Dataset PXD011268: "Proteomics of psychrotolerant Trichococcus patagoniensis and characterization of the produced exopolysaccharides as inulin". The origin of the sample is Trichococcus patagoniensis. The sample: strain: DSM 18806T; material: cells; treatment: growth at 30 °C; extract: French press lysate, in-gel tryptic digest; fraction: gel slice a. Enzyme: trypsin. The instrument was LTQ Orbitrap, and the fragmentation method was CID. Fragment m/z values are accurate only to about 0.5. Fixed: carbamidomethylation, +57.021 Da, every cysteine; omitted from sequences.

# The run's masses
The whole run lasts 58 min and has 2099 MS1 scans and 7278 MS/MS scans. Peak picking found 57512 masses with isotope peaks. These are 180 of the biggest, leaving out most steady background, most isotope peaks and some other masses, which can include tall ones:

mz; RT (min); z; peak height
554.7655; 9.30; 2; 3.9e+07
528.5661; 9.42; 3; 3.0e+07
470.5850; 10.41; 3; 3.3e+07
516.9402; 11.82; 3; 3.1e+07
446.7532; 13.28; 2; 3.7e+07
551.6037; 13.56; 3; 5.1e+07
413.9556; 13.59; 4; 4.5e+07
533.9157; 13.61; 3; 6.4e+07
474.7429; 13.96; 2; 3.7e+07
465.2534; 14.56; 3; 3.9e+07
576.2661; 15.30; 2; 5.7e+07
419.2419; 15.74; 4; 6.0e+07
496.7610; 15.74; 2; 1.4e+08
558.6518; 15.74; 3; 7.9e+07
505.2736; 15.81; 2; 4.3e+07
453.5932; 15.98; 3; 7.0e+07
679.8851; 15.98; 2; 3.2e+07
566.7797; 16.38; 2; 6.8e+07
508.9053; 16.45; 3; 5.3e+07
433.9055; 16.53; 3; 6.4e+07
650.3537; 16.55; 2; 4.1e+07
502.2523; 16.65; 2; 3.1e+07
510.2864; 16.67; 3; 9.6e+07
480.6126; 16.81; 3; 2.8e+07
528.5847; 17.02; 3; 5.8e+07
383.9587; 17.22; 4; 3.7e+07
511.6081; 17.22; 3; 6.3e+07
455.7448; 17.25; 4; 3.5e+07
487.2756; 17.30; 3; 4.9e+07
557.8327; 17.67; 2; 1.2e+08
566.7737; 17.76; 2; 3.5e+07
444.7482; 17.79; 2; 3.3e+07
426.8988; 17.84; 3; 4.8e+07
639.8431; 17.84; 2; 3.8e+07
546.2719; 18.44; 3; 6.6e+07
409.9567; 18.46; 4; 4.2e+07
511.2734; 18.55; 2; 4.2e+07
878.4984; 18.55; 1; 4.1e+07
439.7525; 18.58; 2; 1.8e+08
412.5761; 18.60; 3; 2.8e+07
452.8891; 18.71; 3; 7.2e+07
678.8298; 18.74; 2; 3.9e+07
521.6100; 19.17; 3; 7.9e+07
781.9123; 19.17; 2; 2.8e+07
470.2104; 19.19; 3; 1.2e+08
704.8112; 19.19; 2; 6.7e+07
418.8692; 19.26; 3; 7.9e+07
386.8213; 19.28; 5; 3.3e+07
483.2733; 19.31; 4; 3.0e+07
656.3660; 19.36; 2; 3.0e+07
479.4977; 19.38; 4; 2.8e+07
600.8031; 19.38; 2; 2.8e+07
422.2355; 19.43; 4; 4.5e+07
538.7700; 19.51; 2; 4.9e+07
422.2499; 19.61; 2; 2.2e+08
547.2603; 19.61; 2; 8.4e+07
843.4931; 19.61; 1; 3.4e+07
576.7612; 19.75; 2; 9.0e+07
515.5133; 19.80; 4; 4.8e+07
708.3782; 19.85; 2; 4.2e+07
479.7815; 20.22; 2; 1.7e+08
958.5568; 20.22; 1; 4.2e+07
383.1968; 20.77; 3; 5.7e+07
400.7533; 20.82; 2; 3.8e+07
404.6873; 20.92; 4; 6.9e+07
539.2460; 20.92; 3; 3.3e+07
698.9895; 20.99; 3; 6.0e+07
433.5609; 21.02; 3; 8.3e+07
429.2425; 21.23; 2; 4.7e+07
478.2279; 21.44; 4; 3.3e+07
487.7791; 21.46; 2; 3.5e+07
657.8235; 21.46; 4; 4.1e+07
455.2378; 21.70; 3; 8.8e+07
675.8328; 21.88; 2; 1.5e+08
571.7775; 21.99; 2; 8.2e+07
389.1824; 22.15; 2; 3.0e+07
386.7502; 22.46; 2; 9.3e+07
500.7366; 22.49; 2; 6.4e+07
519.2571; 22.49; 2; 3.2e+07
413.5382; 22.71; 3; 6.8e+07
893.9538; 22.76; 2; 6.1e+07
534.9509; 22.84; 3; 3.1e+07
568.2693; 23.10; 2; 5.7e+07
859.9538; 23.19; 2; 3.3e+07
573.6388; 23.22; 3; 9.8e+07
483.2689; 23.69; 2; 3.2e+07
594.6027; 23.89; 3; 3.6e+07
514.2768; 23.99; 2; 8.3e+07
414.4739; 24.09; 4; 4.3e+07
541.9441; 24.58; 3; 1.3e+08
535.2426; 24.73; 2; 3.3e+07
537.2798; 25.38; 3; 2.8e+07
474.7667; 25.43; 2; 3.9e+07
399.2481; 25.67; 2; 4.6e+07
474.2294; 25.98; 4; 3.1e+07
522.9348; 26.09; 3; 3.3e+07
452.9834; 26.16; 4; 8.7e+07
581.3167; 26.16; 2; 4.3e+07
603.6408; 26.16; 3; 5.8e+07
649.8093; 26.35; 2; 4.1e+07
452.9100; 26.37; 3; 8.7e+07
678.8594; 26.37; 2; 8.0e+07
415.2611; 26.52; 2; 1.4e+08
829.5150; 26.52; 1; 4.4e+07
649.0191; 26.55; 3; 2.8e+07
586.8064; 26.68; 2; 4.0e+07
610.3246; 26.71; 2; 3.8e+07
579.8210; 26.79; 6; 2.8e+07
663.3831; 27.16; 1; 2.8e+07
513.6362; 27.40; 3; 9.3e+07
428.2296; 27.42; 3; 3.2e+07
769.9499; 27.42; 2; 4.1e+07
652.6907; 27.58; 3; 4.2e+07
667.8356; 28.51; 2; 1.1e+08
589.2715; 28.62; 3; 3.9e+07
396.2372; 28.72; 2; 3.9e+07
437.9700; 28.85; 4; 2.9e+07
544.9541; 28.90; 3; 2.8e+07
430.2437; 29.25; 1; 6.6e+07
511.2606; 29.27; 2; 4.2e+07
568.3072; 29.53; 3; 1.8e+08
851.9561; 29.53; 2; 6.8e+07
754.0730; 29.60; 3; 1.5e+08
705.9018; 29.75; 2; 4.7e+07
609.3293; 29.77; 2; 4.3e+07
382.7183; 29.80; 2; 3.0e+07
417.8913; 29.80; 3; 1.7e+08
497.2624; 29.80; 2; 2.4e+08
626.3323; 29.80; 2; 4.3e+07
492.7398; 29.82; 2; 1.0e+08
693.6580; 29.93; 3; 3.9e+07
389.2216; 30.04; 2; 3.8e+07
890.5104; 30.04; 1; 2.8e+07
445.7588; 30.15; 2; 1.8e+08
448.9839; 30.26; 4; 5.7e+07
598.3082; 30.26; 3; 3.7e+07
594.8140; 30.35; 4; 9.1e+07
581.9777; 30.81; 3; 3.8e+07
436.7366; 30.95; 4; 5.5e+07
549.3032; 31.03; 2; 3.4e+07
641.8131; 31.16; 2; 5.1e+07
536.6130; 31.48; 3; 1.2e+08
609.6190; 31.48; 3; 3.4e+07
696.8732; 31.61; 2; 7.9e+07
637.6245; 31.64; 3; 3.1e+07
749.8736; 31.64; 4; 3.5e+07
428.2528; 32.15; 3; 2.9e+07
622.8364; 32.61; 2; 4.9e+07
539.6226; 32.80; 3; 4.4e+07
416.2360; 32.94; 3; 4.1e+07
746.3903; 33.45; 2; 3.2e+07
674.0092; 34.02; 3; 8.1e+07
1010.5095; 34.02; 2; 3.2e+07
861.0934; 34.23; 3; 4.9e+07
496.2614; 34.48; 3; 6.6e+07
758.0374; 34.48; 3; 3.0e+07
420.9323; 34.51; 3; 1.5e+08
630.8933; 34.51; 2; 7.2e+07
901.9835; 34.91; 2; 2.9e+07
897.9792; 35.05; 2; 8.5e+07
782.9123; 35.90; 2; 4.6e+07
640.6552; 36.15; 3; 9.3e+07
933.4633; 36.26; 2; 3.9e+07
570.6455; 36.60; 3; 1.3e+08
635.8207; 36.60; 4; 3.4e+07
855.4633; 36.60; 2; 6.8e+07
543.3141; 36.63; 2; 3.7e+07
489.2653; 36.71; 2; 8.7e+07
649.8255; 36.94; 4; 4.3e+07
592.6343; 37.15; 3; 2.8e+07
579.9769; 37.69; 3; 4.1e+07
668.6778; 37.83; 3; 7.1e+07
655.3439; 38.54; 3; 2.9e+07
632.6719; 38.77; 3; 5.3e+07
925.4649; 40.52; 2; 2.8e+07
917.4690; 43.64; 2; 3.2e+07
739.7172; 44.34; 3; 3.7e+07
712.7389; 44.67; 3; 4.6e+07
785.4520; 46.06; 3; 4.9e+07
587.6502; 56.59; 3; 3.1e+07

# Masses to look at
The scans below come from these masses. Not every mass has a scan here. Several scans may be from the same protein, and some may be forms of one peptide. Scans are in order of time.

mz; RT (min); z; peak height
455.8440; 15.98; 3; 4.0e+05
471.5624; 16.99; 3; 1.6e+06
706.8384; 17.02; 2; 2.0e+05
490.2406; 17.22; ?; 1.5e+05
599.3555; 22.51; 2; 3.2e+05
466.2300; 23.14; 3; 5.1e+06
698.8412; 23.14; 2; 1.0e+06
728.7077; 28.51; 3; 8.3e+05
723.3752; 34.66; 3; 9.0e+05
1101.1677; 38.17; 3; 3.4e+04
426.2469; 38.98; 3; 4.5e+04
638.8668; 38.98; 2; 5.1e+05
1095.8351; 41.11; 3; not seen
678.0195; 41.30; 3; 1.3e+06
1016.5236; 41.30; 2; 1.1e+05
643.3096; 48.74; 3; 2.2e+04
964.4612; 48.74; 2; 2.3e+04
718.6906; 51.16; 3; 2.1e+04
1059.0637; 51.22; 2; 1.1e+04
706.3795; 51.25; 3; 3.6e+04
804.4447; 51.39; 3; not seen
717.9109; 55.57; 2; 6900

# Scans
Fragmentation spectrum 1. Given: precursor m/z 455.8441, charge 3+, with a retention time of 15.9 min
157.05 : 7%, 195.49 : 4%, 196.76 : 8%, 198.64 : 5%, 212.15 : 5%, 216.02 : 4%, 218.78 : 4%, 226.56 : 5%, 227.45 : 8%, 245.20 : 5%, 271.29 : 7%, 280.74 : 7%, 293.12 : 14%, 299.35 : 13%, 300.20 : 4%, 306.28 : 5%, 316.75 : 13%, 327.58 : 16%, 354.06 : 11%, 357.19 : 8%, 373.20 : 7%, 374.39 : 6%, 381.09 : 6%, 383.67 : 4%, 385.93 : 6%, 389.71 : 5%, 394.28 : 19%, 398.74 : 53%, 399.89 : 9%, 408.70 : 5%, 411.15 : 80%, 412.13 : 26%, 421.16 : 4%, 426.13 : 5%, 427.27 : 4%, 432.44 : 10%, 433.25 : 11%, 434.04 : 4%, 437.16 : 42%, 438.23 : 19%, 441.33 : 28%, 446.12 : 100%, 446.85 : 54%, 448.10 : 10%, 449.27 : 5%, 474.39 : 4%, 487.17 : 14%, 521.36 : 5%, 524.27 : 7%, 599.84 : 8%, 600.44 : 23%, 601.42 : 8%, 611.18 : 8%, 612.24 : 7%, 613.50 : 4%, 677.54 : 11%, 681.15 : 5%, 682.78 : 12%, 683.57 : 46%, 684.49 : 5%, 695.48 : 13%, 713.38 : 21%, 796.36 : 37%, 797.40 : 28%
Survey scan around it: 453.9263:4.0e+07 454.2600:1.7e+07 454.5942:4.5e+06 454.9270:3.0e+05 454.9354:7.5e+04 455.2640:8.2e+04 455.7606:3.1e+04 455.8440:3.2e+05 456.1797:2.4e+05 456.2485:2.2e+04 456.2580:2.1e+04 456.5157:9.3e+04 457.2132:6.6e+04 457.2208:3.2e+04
Matched peaks: no ion series assigned
Putative IDs: none found

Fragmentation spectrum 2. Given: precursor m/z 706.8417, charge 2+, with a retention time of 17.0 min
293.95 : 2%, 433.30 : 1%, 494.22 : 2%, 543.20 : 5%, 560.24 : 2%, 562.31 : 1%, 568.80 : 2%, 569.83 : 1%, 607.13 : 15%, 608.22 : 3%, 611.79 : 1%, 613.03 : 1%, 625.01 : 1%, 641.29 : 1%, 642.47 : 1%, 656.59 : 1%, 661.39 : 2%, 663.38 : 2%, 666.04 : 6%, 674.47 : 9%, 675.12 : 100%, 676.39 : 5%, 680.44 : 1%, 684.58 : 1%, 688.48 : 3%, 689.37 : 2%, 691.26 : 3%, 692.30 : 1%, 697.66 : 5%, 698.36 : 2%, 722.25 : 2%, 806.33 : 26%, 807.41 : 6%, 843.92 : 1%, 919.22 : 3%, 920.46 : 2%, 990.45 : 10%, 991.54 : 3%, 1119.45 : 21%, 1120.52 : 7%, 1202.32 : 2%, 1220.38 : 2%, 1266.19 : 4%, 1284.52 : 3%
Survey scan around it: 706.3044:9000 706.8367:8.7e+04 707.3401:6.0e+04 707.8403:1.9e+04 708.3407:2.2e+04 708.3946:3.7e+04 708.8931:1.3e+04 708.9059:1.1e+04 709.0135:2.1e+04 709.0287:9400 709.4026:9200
Matched peaks:
mz,ion
293.95,y2
607.13,y5
608.22,y5 M+1
691.26,b5
692.30,b5 M+1
697.66,prec-H2O++
806.33,b6
807.41,b6 M+1
919.22,b7
990.45,b8
991.54,b8 M+1
1119.45,b9
1120.52,b9 M+1
Putative IDs:
  YIREEDLAEM[+15.9949]K | 99%

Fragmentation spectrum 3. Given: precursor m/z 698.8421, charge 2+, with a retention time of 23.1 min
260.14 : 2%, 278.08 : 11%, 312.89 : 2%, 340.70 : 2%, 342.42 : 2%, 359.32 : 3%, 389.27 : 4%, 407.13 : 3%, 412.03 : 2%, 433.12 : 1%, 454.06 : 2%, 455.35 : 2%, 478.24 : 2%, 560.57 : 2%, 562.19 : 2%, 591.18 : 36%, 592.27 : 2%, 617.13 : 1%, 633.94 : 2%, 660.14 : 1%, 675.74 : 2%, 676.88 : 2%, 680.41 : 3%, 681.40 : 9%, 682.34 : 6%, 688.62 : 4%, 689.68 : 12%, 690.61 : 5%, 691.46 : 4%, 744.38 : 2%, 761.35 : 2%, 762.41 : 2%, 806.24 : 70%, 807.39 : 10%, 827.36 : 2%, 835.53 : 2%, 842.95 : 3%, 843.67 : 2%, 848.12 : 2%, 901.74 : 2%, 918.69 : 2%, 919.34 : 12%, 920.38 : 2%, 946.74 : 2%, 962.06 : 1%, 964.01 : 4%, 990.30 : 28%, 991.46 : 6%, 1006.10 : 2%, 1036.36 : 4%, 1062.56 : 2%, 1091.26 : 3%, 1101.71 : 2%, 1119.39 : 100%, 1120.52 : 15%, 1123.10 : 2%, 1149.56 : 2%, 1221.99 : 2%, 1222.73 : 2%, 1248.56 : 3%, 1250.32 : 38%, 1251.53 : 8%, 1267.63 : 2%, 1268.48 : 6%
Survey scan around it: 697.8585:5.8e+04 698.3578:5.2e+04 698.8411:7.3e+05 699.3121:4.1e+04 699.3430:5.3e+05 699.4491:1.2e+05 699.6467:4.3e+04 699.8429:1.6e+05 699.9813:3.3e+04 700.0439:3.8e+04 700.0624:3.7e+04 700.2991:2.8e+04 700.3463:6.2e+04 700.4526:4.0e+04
Against scan 2, this peptide measures about 16.00 Da lighter. Recurring here: scan 2's b6, b7, b8 and b9. Moved by the same mass: that scan's y2 to 278.08, y5 to 591.18.
Matched peaks:
mz,ion
278.08,y2
407.13,y3
478.24,y4
591.18,y5
592.27,y5 M+1
689.68,prec-H2O++
806.24,b6
807.39,b6 M+1
919.34,b7
920.38,b7 M+1
990.30,b8
991.46,b8 M+1
1119.39,b9
1250.32,b10
Putative IDs:
  YIREEDLAEMK | 99%

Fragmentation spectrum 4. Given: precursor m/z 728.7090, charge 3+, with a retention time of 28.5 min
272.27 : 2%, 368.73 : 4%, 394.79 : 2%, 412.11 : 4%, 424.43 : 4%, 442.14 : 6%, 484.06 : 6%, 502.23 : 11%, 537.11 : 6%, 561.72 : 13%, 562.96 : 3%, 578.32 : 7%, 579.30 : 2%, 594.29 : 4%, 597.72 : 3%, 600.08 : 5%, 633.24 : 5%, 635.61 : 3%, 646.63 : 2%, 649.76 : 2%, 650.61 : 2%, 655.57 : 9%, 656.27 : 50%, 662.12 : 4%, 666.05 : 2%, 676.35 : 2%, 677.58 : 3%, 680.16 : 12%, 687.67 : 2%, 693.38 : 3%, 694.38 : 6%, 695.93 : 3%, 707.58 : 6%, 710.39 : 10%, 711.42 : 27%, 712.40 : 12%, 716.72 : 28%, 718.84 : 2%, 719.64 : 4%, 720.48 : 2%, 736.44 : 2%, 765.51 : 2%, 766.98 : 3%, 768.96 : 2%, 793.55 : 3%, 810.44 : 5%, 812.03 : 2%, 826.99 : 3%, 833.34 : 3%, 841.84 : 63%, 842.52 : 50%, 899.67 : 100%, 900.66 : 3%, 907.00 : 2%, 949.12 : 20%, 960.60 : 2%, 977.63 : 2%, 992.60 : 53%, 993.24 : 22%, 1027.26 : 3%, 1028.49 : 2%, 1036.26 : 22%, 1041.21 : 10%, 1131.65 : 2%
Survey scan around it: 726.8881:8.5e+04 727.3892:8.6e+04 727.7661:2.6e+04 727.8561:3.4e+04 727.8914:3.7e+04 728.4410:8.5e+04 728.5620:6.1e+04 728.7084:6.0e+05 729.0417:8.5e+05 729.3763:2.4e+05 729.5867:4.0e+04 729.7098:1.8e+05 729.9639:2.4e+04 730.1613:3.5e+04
Matched peaks:
mz,ion
502.23,b5
561.72,y14+++
656.27,y17-H2O+++
680.16,y11++
736.44,y12++
841.84,y14++
899.67,y15++
949.12,y16++
992.60,y17++
1036.26,y18++
Putative IDs:
  LSSVDPNLQNIPIRM[+15.9949]EEGR | 90%

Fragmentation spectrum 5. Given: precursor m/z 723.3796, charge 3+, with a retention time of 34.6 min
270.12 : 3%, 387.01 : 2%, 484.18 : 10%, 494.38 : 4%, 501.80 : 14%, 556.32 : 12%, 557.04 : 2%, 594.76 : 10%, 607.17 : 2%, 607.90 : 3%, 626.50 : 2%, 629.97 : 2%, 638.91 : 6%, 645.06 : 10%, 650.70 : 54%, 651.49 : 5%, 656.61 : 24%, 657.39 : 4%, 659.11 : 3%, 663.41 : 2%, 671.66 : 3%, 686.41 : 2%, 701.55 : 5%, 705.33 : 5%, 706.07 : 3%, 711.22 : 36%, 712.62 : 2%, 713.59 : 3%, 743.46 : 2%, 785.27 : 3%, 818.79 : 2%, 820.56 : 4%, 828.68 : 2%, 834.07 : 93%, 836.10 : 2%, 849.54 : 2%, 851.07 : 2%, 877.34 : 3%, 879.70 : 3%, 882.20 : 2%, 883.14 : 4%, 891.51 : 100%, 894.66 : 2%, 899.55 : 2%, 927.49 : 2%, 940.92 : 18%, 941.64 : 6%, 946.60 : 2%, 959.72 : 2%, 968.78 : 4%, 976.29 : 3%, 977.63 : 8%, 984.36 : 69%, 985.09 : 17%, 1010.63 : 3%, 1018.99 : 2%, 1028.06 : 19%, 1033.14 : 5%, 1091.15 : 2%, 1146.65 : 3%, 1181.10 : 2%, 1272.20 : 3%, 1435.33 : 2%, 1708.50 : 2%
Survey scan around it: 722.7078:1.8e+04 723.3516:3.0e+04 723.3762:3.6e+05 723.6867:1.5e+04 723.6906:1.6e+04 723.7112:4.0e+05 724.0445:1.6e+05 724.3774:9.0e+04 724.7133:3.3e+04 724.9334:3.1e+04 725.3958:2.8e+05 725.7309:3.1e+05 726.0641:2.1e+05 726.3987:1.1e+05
Relative to scan 4, the neutral mass is about 15.99 Da lighter. Moved by the same mass, divided by the ion's charge: that scan's y14++ to 834.07, y14+++ to 556.32, y15++ to 891.51, y16++ to 940.92, y17++ to 984.36.
Matched peaks:
mz,ion
270.12,b3-H2O
484.18,b5-H2O
494.38,y8++
556.32,y14+++
594.76,y15+++
607.90,y10++
650.70,y17-H2O+++
656.61,y17+++
785.27,y13++
834.07,y14++
891.51,y15++
940.92,y16++
984.36,y17++
1018.99,y18-H2O++
1028.06,y18++
Putative IDs:
  LSSVDPNLQNIPIRMEEGR | 99%

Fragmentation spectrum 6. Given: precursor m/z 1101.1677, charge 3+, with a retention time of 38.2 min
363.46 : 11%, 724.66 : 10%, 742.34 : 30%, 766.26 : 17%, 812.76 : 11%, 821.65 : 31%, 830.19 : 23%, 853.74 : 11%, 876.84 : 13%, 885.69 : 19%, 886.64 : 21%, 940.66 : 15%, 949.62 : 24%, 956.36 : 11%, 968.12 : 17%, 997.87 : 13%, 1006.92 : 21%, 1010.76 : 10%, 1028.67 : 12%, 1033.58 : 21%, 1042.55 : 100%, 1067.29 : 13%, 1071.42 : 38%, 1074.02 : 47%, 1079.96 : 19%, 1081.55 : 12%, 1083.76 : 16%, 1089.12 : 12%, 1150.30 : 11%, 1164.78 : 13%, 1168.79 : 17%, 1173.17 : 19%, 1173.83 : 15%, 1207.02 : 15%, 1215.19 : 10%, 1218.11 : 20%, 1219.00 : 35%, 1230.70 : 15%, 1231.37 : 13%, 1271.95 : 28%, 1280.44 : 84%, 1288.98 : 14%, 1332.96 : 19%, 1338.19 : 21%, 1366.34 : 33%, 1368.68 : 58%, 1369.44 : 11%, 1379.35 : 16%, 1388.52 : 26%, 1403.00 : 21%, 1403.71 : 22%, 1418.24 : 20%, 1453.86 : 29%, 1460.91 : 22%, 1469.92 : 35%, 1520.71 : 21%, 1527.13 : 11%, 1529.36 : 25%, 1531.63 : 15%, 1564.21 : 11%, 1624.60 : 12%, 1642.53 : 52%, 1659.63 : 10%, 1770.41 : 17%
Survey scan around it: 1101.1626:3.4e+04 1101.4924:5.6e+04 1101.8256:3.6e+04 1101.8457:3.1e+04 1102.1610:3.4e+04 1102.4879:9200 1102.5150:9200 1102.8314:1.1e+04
Matched peaks:
mz,ion
742.34,y6
766.26,b7
830.19,y14++
876.84,b15-H2O++
885.69,b15++
956.36,y8
997.87,b17-H2O++
1006.92,b17++
1033.58,b18-H2O++
1042.55,b18++
1071.42,y9
1081.55,y18-H2O++
1168.79,y19++
1173.83,b20++
1231.37,b21++
1280.44,b22++
1332.96,y22++
1338.19,b23++
1366.34,b12
1368.68,y23++
1388.52,b24++
1403.71,y12
1418.24,y24++
1453.86,y25++
1469.92,b25++
1520.71,b26++
1527.13,y26++
1531.63,y13
1564.21,b27++
1642.53,b14
1659.63,y14
Putative IDs:
  M[+15.9949]TM[+15.9949]AVAESLREDYLQQNAFDDVDTYTSR | 99%

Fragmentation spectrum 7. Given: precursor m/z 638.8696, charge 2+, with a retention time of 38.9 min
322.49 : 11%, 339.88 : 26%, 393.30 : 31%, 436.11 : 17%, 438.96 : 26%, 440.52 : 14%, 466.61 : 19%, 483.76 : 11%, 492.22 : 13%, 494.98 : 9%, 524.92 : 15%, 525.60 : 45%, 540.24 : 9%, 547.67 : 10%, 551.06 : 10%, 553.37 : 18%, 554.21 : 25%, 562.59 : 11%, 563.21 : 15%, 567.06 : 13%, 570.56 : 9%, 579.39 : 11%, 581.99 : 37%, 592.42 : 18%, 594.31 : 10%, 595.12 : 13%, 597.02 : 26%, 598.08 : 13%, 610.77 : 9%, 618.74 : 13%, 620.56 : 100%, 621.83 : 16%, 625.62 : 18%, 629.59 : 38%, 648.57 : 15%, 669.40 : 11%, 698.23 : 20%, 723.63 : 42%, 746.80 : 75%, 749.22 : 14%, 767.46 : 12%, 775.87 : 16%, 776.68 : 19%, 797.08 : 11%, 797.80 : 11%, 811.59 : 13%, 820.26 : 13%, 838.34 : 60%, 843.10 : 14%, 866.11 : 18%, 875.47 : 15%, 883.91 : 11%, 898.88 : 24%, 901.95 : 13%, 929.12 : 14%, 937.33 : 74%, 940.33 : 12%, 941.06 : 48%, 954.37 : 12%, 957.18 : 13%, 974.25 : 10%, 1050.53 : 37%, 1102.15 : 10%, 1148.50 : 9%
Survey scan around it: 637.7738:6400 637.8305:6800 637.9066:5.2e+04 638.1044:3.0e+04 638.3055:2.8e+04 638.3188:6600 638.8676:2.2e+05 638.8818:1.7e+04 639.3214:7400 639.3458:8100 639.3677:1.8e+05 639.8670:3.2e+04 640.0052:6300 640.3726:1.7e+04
Matched peaks:
mz,ion
393.30,y3
492.22,y4
525.60,y10++
554.21,b5
579.39,y5
629.59,prec-H2O++
698.23,b7
820.26,y8-H2O
838.34,y8
937.33,y9
1050.53,y10
Putative IDs:
  LLLVDGSSVAFR | 99%

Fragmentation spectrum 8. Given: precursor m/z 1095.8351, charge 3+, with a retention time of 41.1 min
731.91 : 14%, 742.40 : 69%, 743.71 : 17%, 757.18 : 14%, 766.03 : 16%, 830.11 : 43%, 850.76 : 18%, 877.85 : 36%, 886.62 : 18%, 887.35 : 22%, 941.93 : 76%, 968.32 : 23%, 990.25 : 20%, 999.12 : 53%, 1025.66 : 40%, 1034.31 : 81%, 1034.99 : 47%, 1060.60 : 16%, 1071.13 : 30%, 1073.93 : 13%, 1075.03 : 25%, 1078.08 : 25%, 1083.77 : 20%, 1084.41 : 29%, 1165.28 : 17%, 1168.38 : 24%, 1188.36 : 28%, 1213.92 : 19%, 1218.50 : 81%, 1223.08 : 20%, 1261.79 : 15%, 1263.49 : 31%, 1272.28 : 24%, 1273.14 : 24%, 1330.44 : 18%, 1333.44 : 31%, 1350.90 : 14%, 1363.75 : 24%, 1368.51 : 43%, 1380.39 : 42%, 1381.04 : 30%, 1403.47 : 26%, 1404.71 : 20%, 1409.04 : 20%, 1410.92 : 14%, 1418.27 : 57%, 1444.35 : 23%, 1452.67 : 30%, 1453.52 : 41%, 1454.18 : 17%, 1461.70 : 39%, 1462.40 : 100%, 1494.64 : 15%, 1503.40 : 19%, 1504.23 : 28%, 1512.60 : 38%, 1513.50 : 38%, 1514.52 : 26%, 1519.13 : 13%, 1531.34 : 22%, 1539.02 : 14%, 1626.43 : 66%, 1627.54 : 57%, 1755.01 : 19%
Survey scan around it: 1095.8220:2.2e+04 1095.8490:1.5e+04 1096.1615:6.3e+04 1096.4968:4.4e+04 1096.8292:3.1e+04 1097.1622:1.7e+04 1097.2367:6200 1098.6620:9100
Against scan 6, this peptide measures about 16.00 Da lighter. The peaks in common include that scan's y9, y12, y13, y14++, y19++, y23++, y24++ and y25++. Shifted by that mass, divided by the ion's charge: that scan's b14 to 1626.43, b15++ to 877.85, b17++ to 999.12, b18++ to 1034.31, b21++ to 1223.08.
Matched peaks:
mz,ion
742.40,y6
757.18,b13++
830.11,y14++
877.85,b15++
887.35,y15++
941.93,b16++
968.32,y16++
999.12,b17++
1025.66,y17++ or b18-H2O++
1034.31,b18++
1071.13,y9
1165.28,b20++
1168.38,y19++
1213.92,b21-H2O++
1218.50,y10
1223.08,b21++
1263.49,b22-H2O++
1272.28,b22++ or y11-NH3
1330.44,b23++
1333.44,y22++ or b12-NH3
1368.51,y23++
1380.39,b24++
1403.47,y12
1418.27,y24++
1453.52,y25++
1462.40,b25++
1512.60,b26++
1519.13,y26++
1531.34,y13
1626.43,b14
1627.54,b14 M+1
Putative IDs:
  M[+15.9949]TMAVAESLREDYLQQNAFDDVDTYTSR | 70%
  MTM[+15.9949]AVAESLREDYLQQNAFDDVDTYTSR | 30%
These differ only in where the modification sits.

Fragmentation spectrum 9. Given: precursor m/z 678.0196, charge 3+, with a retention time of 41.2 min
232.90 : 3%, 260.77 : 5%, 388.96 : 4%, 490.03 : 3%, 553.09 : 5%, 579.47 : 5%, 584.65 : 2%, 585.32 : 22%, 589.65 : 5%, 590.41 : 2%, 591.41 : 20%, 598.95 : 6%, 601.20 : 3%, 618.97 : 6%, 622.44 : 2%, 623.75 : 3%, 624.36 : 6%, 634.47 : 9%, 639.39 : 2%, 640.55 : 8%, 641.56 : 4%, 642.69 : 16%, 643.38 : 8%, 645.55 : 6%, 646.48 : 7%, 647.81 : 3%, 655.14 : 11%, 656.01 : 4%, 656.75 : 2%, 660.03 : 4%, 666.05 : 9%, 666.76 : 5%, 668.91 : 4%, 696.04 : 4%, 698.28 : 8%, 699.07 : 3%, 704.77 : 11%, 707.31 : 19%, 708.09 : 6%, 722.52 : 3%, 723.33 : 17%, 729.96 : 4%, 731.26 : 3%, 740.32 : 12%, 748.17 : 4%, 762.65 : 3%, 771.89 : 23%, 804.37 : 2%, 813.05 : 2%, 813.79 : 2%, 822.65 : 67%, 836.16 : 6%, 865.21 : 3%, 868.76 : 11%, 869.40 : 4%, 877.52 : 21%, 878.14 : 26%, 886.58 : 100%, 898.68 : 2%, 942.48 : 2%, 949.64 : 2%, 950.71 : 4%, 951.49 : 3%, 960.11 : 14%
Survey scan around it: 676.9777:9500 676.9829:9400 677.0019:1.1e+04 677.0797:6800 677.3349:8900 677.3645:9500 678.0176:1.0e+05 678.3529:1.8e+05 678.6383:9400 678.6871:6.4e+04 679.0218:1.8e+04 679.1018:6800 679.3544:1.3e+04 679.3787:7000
Matched peaks:
mz,ion
553.09,y5
585.32,y11-H2O++ or y16-H2O+++
591.41,y16+++ or a5
598.95,b10++
624.36,y6
640.55,y17+++
642.69,y12++
655.14,b11++
704.77,b12++
707.31,y13++
723.33,y7
740.32,b13++
771.89,y14++
822.65,y15++
877.52,y16-H2O++
886.58,y16++
949.64,y9
960.11,y17++
Putative IDs:
  IFQTEEPTHLLVAFDSGK | 99%

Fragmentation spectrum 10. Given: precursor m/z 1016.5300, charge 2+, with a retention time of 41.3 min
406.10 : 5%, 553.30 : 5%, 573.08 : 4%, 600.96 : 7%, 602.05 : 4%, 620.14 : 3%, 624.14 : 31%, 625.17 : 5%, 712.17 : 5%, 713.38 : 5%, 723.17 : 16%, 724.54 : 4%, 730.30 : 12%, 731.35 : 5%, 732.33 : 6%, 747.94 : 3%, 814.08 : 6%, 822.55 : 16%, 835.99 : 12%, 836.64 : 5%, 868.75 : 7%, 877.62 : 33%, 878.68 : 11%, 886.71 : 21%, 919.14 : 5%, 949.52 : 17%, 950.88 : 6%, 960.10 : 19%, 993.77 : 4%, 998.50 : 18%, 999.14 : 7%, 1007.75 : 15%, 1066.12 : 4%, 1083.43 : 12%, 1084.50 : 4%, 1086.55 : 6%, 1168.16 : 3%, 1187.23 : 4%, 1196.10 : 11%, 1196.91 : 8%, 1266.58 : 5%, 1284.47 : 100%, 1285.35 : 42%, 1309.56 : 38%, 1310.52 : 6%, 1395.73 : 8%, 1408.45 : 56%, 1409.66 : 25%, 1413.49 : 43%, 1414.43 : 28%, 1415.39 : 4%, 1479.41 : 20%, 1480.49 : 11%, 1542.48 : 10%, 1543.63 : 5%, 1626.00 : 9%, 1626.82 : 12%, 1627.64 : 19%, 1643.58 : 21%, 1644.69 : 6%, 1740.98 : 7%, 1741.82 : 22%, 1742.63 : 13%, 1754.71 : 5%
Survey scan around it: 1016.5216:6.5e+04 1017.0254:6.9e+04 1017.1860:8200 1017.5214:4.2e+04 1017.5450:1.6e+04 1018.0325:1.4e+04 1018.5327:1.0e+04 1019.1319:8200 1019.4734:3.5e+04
The same neutral mass as scan 9, in a different charge state and at about the same time. The peaks in common include scan 9's y5, y6, y7, y9, y15++, y16++ and y17++.
Matched peaks:
mz,ion
406.10,y4
553.30,y5
600.96,b5-H2O
624.14,y6
625.17,y6 M+1
723.17,y7
730.30,b6-H2O
731.35,b6-H2O M+1
822.55,y15++
835.99,y8
886.71,y16++
949.52,y9
950.88,y17-H2O++
960.10,y17++
1083.43,b9
1084.50,b9 M+1
1086.55,y10
1266.58,y12-H2O
1284.47,y12
1285.35,y12 M+1
1309.56,b11
1310.52,b11 M+1
1408.45,b12
1413.49,y13
1414.43,y13 M+1
1479.41,b13
1480.49,b13 M+1
1542.48,y14
1543.63,y14 M+1
1626.82,b14
1643.58,y15
1644.69,y15 M+1
1741.82,b15
1742.63,b15 M+1
1754.71,y16-NH3
Putative IDs:
  IFQTEEPTHLLVAFDSGK | 99%

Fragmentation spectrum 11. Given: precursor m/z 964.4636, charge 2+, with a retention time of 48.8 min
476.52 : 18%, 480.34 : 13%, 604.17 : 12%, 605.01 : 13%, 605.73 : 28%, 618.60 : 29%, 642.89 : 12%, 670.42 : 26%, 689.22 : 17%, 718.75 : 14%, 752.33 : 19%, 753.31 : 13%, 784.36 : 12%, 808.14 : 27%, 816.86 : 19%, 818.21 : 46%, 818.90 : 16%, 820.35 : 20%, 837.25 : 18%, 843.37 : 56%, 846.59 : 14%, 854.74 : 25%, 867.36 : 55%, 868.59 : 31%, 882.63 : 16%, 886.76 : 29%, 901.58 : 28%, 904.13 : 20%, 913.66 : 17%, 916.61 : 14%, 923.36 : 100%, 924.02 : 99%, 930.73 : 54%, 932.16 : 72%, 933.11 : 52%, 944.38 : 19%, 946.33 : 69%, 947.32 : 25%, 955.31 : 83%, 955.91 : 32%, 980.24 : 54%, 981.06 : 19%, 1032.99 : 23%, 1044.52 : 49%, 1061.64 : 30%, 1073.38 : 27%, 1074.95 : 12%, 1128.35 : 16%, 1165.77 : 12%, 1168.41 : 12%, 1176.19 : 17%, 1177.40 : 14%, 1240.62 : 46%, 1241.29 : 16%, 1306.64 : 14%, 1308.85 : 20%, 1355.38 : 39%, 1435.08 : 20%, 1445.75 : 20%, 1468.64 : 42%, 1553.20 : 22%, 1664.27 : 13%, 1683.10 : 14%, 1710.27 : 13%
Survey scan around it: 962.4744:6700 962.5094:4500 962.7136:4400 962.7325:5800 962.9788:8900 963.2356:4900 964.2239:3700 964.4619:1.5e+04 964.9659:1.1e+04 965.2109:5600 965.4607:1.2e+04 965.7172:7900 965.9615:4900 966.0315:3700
Matched peaks:
mz,ion
670.42,b6-H2O
752.33,y6
818.21,b7-NH3
867.36,y7
955.31,prec-H2O++
980.24,y8
981.06,y8 M+1
1044.52,b9-NH3
1061.64,b9
1240.62,y10
1306.64,b11-NH3
1355.38,y11
1468.64,y12
Putative IDs:
  QLAM[+15.9949]LDM[+15.9949]ILDFETEAR | 99%

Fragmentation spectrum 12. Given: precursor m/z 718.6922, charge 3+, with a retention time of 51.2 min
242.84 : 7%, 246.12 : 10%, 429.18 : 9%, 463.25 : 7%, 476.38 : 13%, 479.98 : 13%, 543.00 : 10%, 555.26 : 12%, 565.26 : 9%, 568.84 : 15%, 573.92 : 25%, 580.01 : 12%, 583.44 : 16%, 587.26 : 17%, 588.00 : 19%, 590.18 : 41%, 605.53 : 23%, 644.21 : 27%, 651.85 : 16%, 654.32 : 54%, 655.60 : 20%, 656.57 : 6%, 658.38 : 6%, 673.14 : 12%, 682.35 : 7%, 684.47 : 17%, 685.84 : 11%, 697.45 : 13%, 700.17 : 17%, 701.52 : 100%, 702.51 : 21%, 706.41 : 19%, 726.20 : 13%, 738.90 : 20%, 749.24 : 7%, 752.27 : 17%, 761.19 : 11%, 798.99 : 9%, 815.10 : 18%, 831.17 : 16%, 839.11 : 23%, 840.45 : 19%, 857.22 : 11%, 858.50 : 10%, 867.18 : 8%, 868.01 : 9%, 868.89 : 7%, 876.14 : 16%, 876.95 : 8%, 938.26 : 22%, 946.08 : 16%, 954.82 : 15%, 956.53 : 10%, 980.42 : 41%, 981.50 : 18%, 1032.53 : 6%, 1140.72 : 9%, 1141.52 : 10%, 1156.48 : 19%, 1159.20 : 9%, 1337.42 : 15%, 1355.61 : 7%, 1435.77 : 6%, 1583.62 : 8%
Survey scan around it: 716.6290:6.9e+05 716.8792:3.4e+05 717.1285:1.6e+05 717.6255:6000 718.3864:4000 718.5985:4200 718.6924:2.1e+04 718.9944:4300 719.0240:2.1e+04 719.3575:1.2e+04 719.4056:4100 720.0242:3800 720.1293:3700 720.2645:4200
Against scan 11, the neutral mass is about 226.14 Da heavier. Recurring here: that scan's y6, y7 and y8.
Matched peaks:
mz,ion
242.84,b4++
246.12,y2
476.38,y4
555.26,b5
587.26,y5-H2O
588.00,b10++
644.21,b11++
701.52,b12++
752.27,y6
867.18,y7
946.08,b16-H2O++
954.82,b16++
956.53,y16++
980.42,y8
981.50,y8 M+1
1156.48,b10-H2O
1435.77,y12-NH3
Putative IDs:
  NKQLAM[+15.9949]LDMILDFETEAR | 60%
  NKQLAMLDM[+15.9949]ILDFETEAR | 40%
These differ only in where the modification sits.

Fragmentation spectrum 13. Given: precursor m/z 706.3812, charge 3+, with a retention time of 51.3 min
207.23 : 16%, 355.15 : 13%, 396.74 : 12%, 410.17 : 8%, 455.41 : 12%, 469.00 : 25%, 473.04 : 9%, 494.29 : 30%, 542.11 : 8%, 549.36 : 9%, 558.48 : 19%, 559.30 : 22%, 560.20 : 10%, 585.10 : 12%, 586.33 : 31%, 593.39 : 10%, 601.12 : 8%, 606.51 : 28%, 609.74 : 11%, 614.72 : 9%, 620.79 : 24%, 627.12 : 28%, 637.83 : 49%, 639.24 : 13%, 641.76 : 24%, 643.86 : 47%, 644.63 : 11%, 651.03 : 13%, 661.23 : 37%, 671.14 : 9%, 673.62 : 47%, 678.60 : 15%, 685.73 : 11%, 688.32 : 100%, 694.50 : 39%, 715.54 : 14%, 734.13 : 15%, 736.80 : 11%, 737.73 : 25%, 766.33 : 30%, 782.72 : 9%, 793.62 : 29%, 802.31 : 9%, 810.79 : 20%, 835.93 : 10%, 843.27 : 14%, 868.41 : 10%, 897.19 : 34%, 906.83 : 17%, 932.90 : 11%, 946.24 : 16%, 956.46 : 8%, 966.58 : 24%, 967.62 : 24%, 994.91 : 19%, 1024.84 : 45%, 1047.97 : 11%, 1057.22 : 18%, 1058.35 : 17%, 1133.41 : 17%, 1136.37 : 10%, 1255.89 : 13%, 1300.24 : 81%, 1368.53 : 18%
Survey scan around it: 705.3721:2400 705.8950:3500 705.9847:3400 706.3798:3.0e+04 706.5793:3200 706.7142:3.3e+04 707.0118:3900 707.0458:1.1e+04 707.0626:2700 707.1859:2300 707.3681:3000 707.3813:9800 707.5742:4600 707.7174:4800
Matched peaks:
mz,ion
586.33,b11++
637.83,y11++
651.03,b12++
715.54,b7
737.73,y13++
810.79,y14++
946.24,y8
956.46,b9
Putative IDs:
  AIQALFAQLNTELESNVQK | 98%

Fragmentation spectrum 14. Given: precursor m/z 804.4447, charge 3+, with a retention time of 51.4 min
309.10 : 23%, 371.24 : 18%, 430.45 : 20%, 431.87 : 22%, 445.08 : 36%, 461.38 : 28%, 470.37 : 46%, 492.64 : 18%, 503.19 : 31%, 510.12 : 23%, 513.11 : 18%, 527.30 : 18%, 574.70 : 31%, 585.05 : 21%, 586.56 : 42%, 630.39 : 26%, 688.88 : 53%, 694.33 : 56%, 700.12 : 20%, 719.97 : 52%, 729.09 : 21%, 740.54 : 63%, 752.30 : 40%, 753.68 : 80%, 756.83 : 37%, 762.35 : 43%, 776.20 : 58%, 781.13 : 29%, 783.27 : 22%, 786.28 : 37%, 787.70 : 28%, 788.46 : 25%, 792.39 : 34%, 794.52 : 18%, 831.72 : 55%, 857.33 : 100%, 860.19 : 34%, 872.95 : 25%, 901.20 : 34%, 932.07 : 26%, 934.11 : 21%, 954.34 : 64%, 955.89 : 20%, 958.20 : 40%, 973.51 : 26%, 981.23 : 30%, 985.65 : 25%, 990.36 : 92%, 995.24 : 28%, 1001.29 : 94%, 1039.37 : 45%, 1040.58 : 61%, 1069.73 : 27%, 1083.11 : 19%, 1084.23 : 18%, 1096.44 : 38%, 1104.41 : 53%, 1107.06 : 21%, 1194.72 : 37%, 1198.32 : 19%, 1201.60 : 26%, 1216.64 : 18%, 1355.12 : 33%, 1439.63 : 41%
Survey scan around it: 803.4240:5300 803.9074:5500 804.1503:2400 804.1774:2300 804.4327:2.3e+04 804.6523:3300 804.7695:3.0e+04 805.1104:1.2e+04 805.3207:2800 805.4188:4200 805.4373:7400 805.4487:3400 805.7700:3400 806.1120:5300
Matched peaks:
mz,ion
470.37,b5
503.19,y5
719.97,b14++
756.83,y14++
857.33,y16++
860.19,y8
973.51,y9
990.36,b19++
1069.73,y20-H2O++
1096.44,b11
1104.41,b21++
Putative IDs:
  ALATIDLDSPVTLQLDELAVEGK | 90%

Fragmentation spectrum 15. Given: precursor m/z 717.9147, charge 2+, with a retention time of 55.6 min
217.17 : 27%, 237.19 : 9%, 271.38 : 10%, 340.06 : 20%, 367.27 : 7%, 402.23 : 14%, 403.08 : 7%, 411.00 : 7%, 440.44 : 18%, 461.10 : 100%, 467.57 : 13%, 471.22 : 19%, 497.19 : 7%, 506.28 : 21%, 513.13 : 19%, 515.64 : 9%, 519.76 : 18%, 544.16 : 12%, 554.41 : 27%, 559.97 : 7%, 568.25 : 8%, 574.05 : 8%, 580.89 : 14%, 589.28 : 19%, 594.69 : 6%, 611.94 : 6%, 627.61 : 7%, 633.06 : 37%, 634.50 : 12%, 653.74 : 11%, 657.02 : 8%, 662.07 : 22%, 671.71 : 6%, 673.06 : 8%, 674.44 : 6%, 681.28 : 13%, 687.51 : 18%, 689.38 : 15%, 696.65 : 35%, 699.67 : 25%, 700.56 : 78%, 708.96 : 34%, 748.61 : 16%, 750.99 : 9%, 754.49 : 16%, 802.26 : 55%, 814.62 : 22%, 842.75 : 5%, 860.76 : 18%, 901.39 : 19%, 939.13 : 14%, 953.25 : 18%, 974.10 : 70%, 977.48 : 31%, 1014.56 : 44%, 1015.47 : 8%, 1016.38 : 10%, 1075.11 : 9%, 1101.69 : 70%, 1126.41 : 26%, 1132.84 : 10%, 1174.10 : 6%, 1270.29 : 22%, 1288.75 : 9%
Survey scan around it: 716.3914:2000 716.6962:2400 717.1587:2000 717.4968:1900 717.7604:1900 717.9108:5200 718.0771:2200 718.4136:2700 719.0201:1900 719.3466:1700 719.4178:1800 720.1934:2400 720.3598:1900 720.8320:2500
Matched peaks:
mz,ion
461.10,y4
506.28,a5
574.05,y5
633.06,b6
687.51,y6
708.96,prec-H2O++
802.26,y7
901.39,y8
974.10,b9
1014.56,y9
1015.47,y9 M+1
1101.69,y10
1288.75,b12
Putative IDs:
  YGISLVDLLSLNK | 99%

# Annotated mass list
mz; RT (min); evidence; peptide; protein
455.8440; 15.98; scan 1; no label; -
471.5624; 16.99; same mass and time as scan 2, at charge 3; YIREEDLAEM[+15.9949]K; atpA
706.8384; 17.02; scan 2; YIREEDLAEM[+15.9949]K; atpA
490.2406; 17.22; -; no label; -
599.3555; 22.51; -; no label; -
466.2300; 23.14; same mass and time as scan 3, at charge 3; YIREEDLAEMK; atpA
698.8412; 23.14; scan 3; YIREEDLAEMK; atpA
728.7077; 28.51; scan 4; LSSVDPNLQNIPIRM[+15.9949]EEGR; polA
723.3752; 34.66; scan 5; LSSVDPNLQNIPIRMEEGR; polA
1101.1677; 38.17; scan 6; M[+15.9949]TM[+15.9949]AVAESLREDYLQQNAFDDVDTYTSR; atpA
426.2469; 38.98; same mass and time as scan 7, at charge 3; LLLVDGSSVAFR; polA
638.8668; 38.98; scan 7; LLLVDGSSVAFR; polA
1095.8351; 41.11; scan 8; M[+15.9949]TMAVAESLREDYLQQNAFDDVDTYTSR (site uncertain); atpA
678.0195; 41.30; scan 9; IFQTEEPTHLLVAFDSGK; polA
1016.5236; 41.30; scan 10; IFQTEEPTHLLVAFDSGK; polA
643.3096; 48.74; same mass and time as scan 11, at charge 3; QLAM[+15.9949]LDM[+15.9949]ILDFETEAR; atpA
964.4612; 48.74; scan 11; QLAM[+15.9949]LDM[+15.9949]ILDFETEAR; atpA
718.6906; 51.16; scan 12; NKQLAM[+15.9949]LDMILDFETEAR (site uncertain); atpA
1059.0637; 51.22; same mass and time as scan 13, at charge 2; AIQALFAQLNTELESNVQK; polA
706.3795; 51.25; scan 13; AIQALFAQLNTELESNVQK; polA
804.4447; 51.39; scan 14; ALATIDLDSPVTLQLDELAVEGK; polA
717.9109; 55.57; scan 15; YGISLVDLLSLNK; Peptidoglycan hydrolase (A0A2T5IKN3)

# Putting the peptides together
- Scans 2, 3, 6, 8, 11 and 12: 4 peptides of V-type ATP synthase alpha chain (atpA, A0A2T5IRF4). These scans cover residues 488-533 and 561-571 of its 594 residues.
- Scans 4, 5, 7, 9, 10, 13 and 14: 5 peptides of DNA polymerase I (polA, A0A2T5IQV1). These scans cover residues 8-19, 51-68, 248-270, 459-477 and 622-640 of its 883 residues.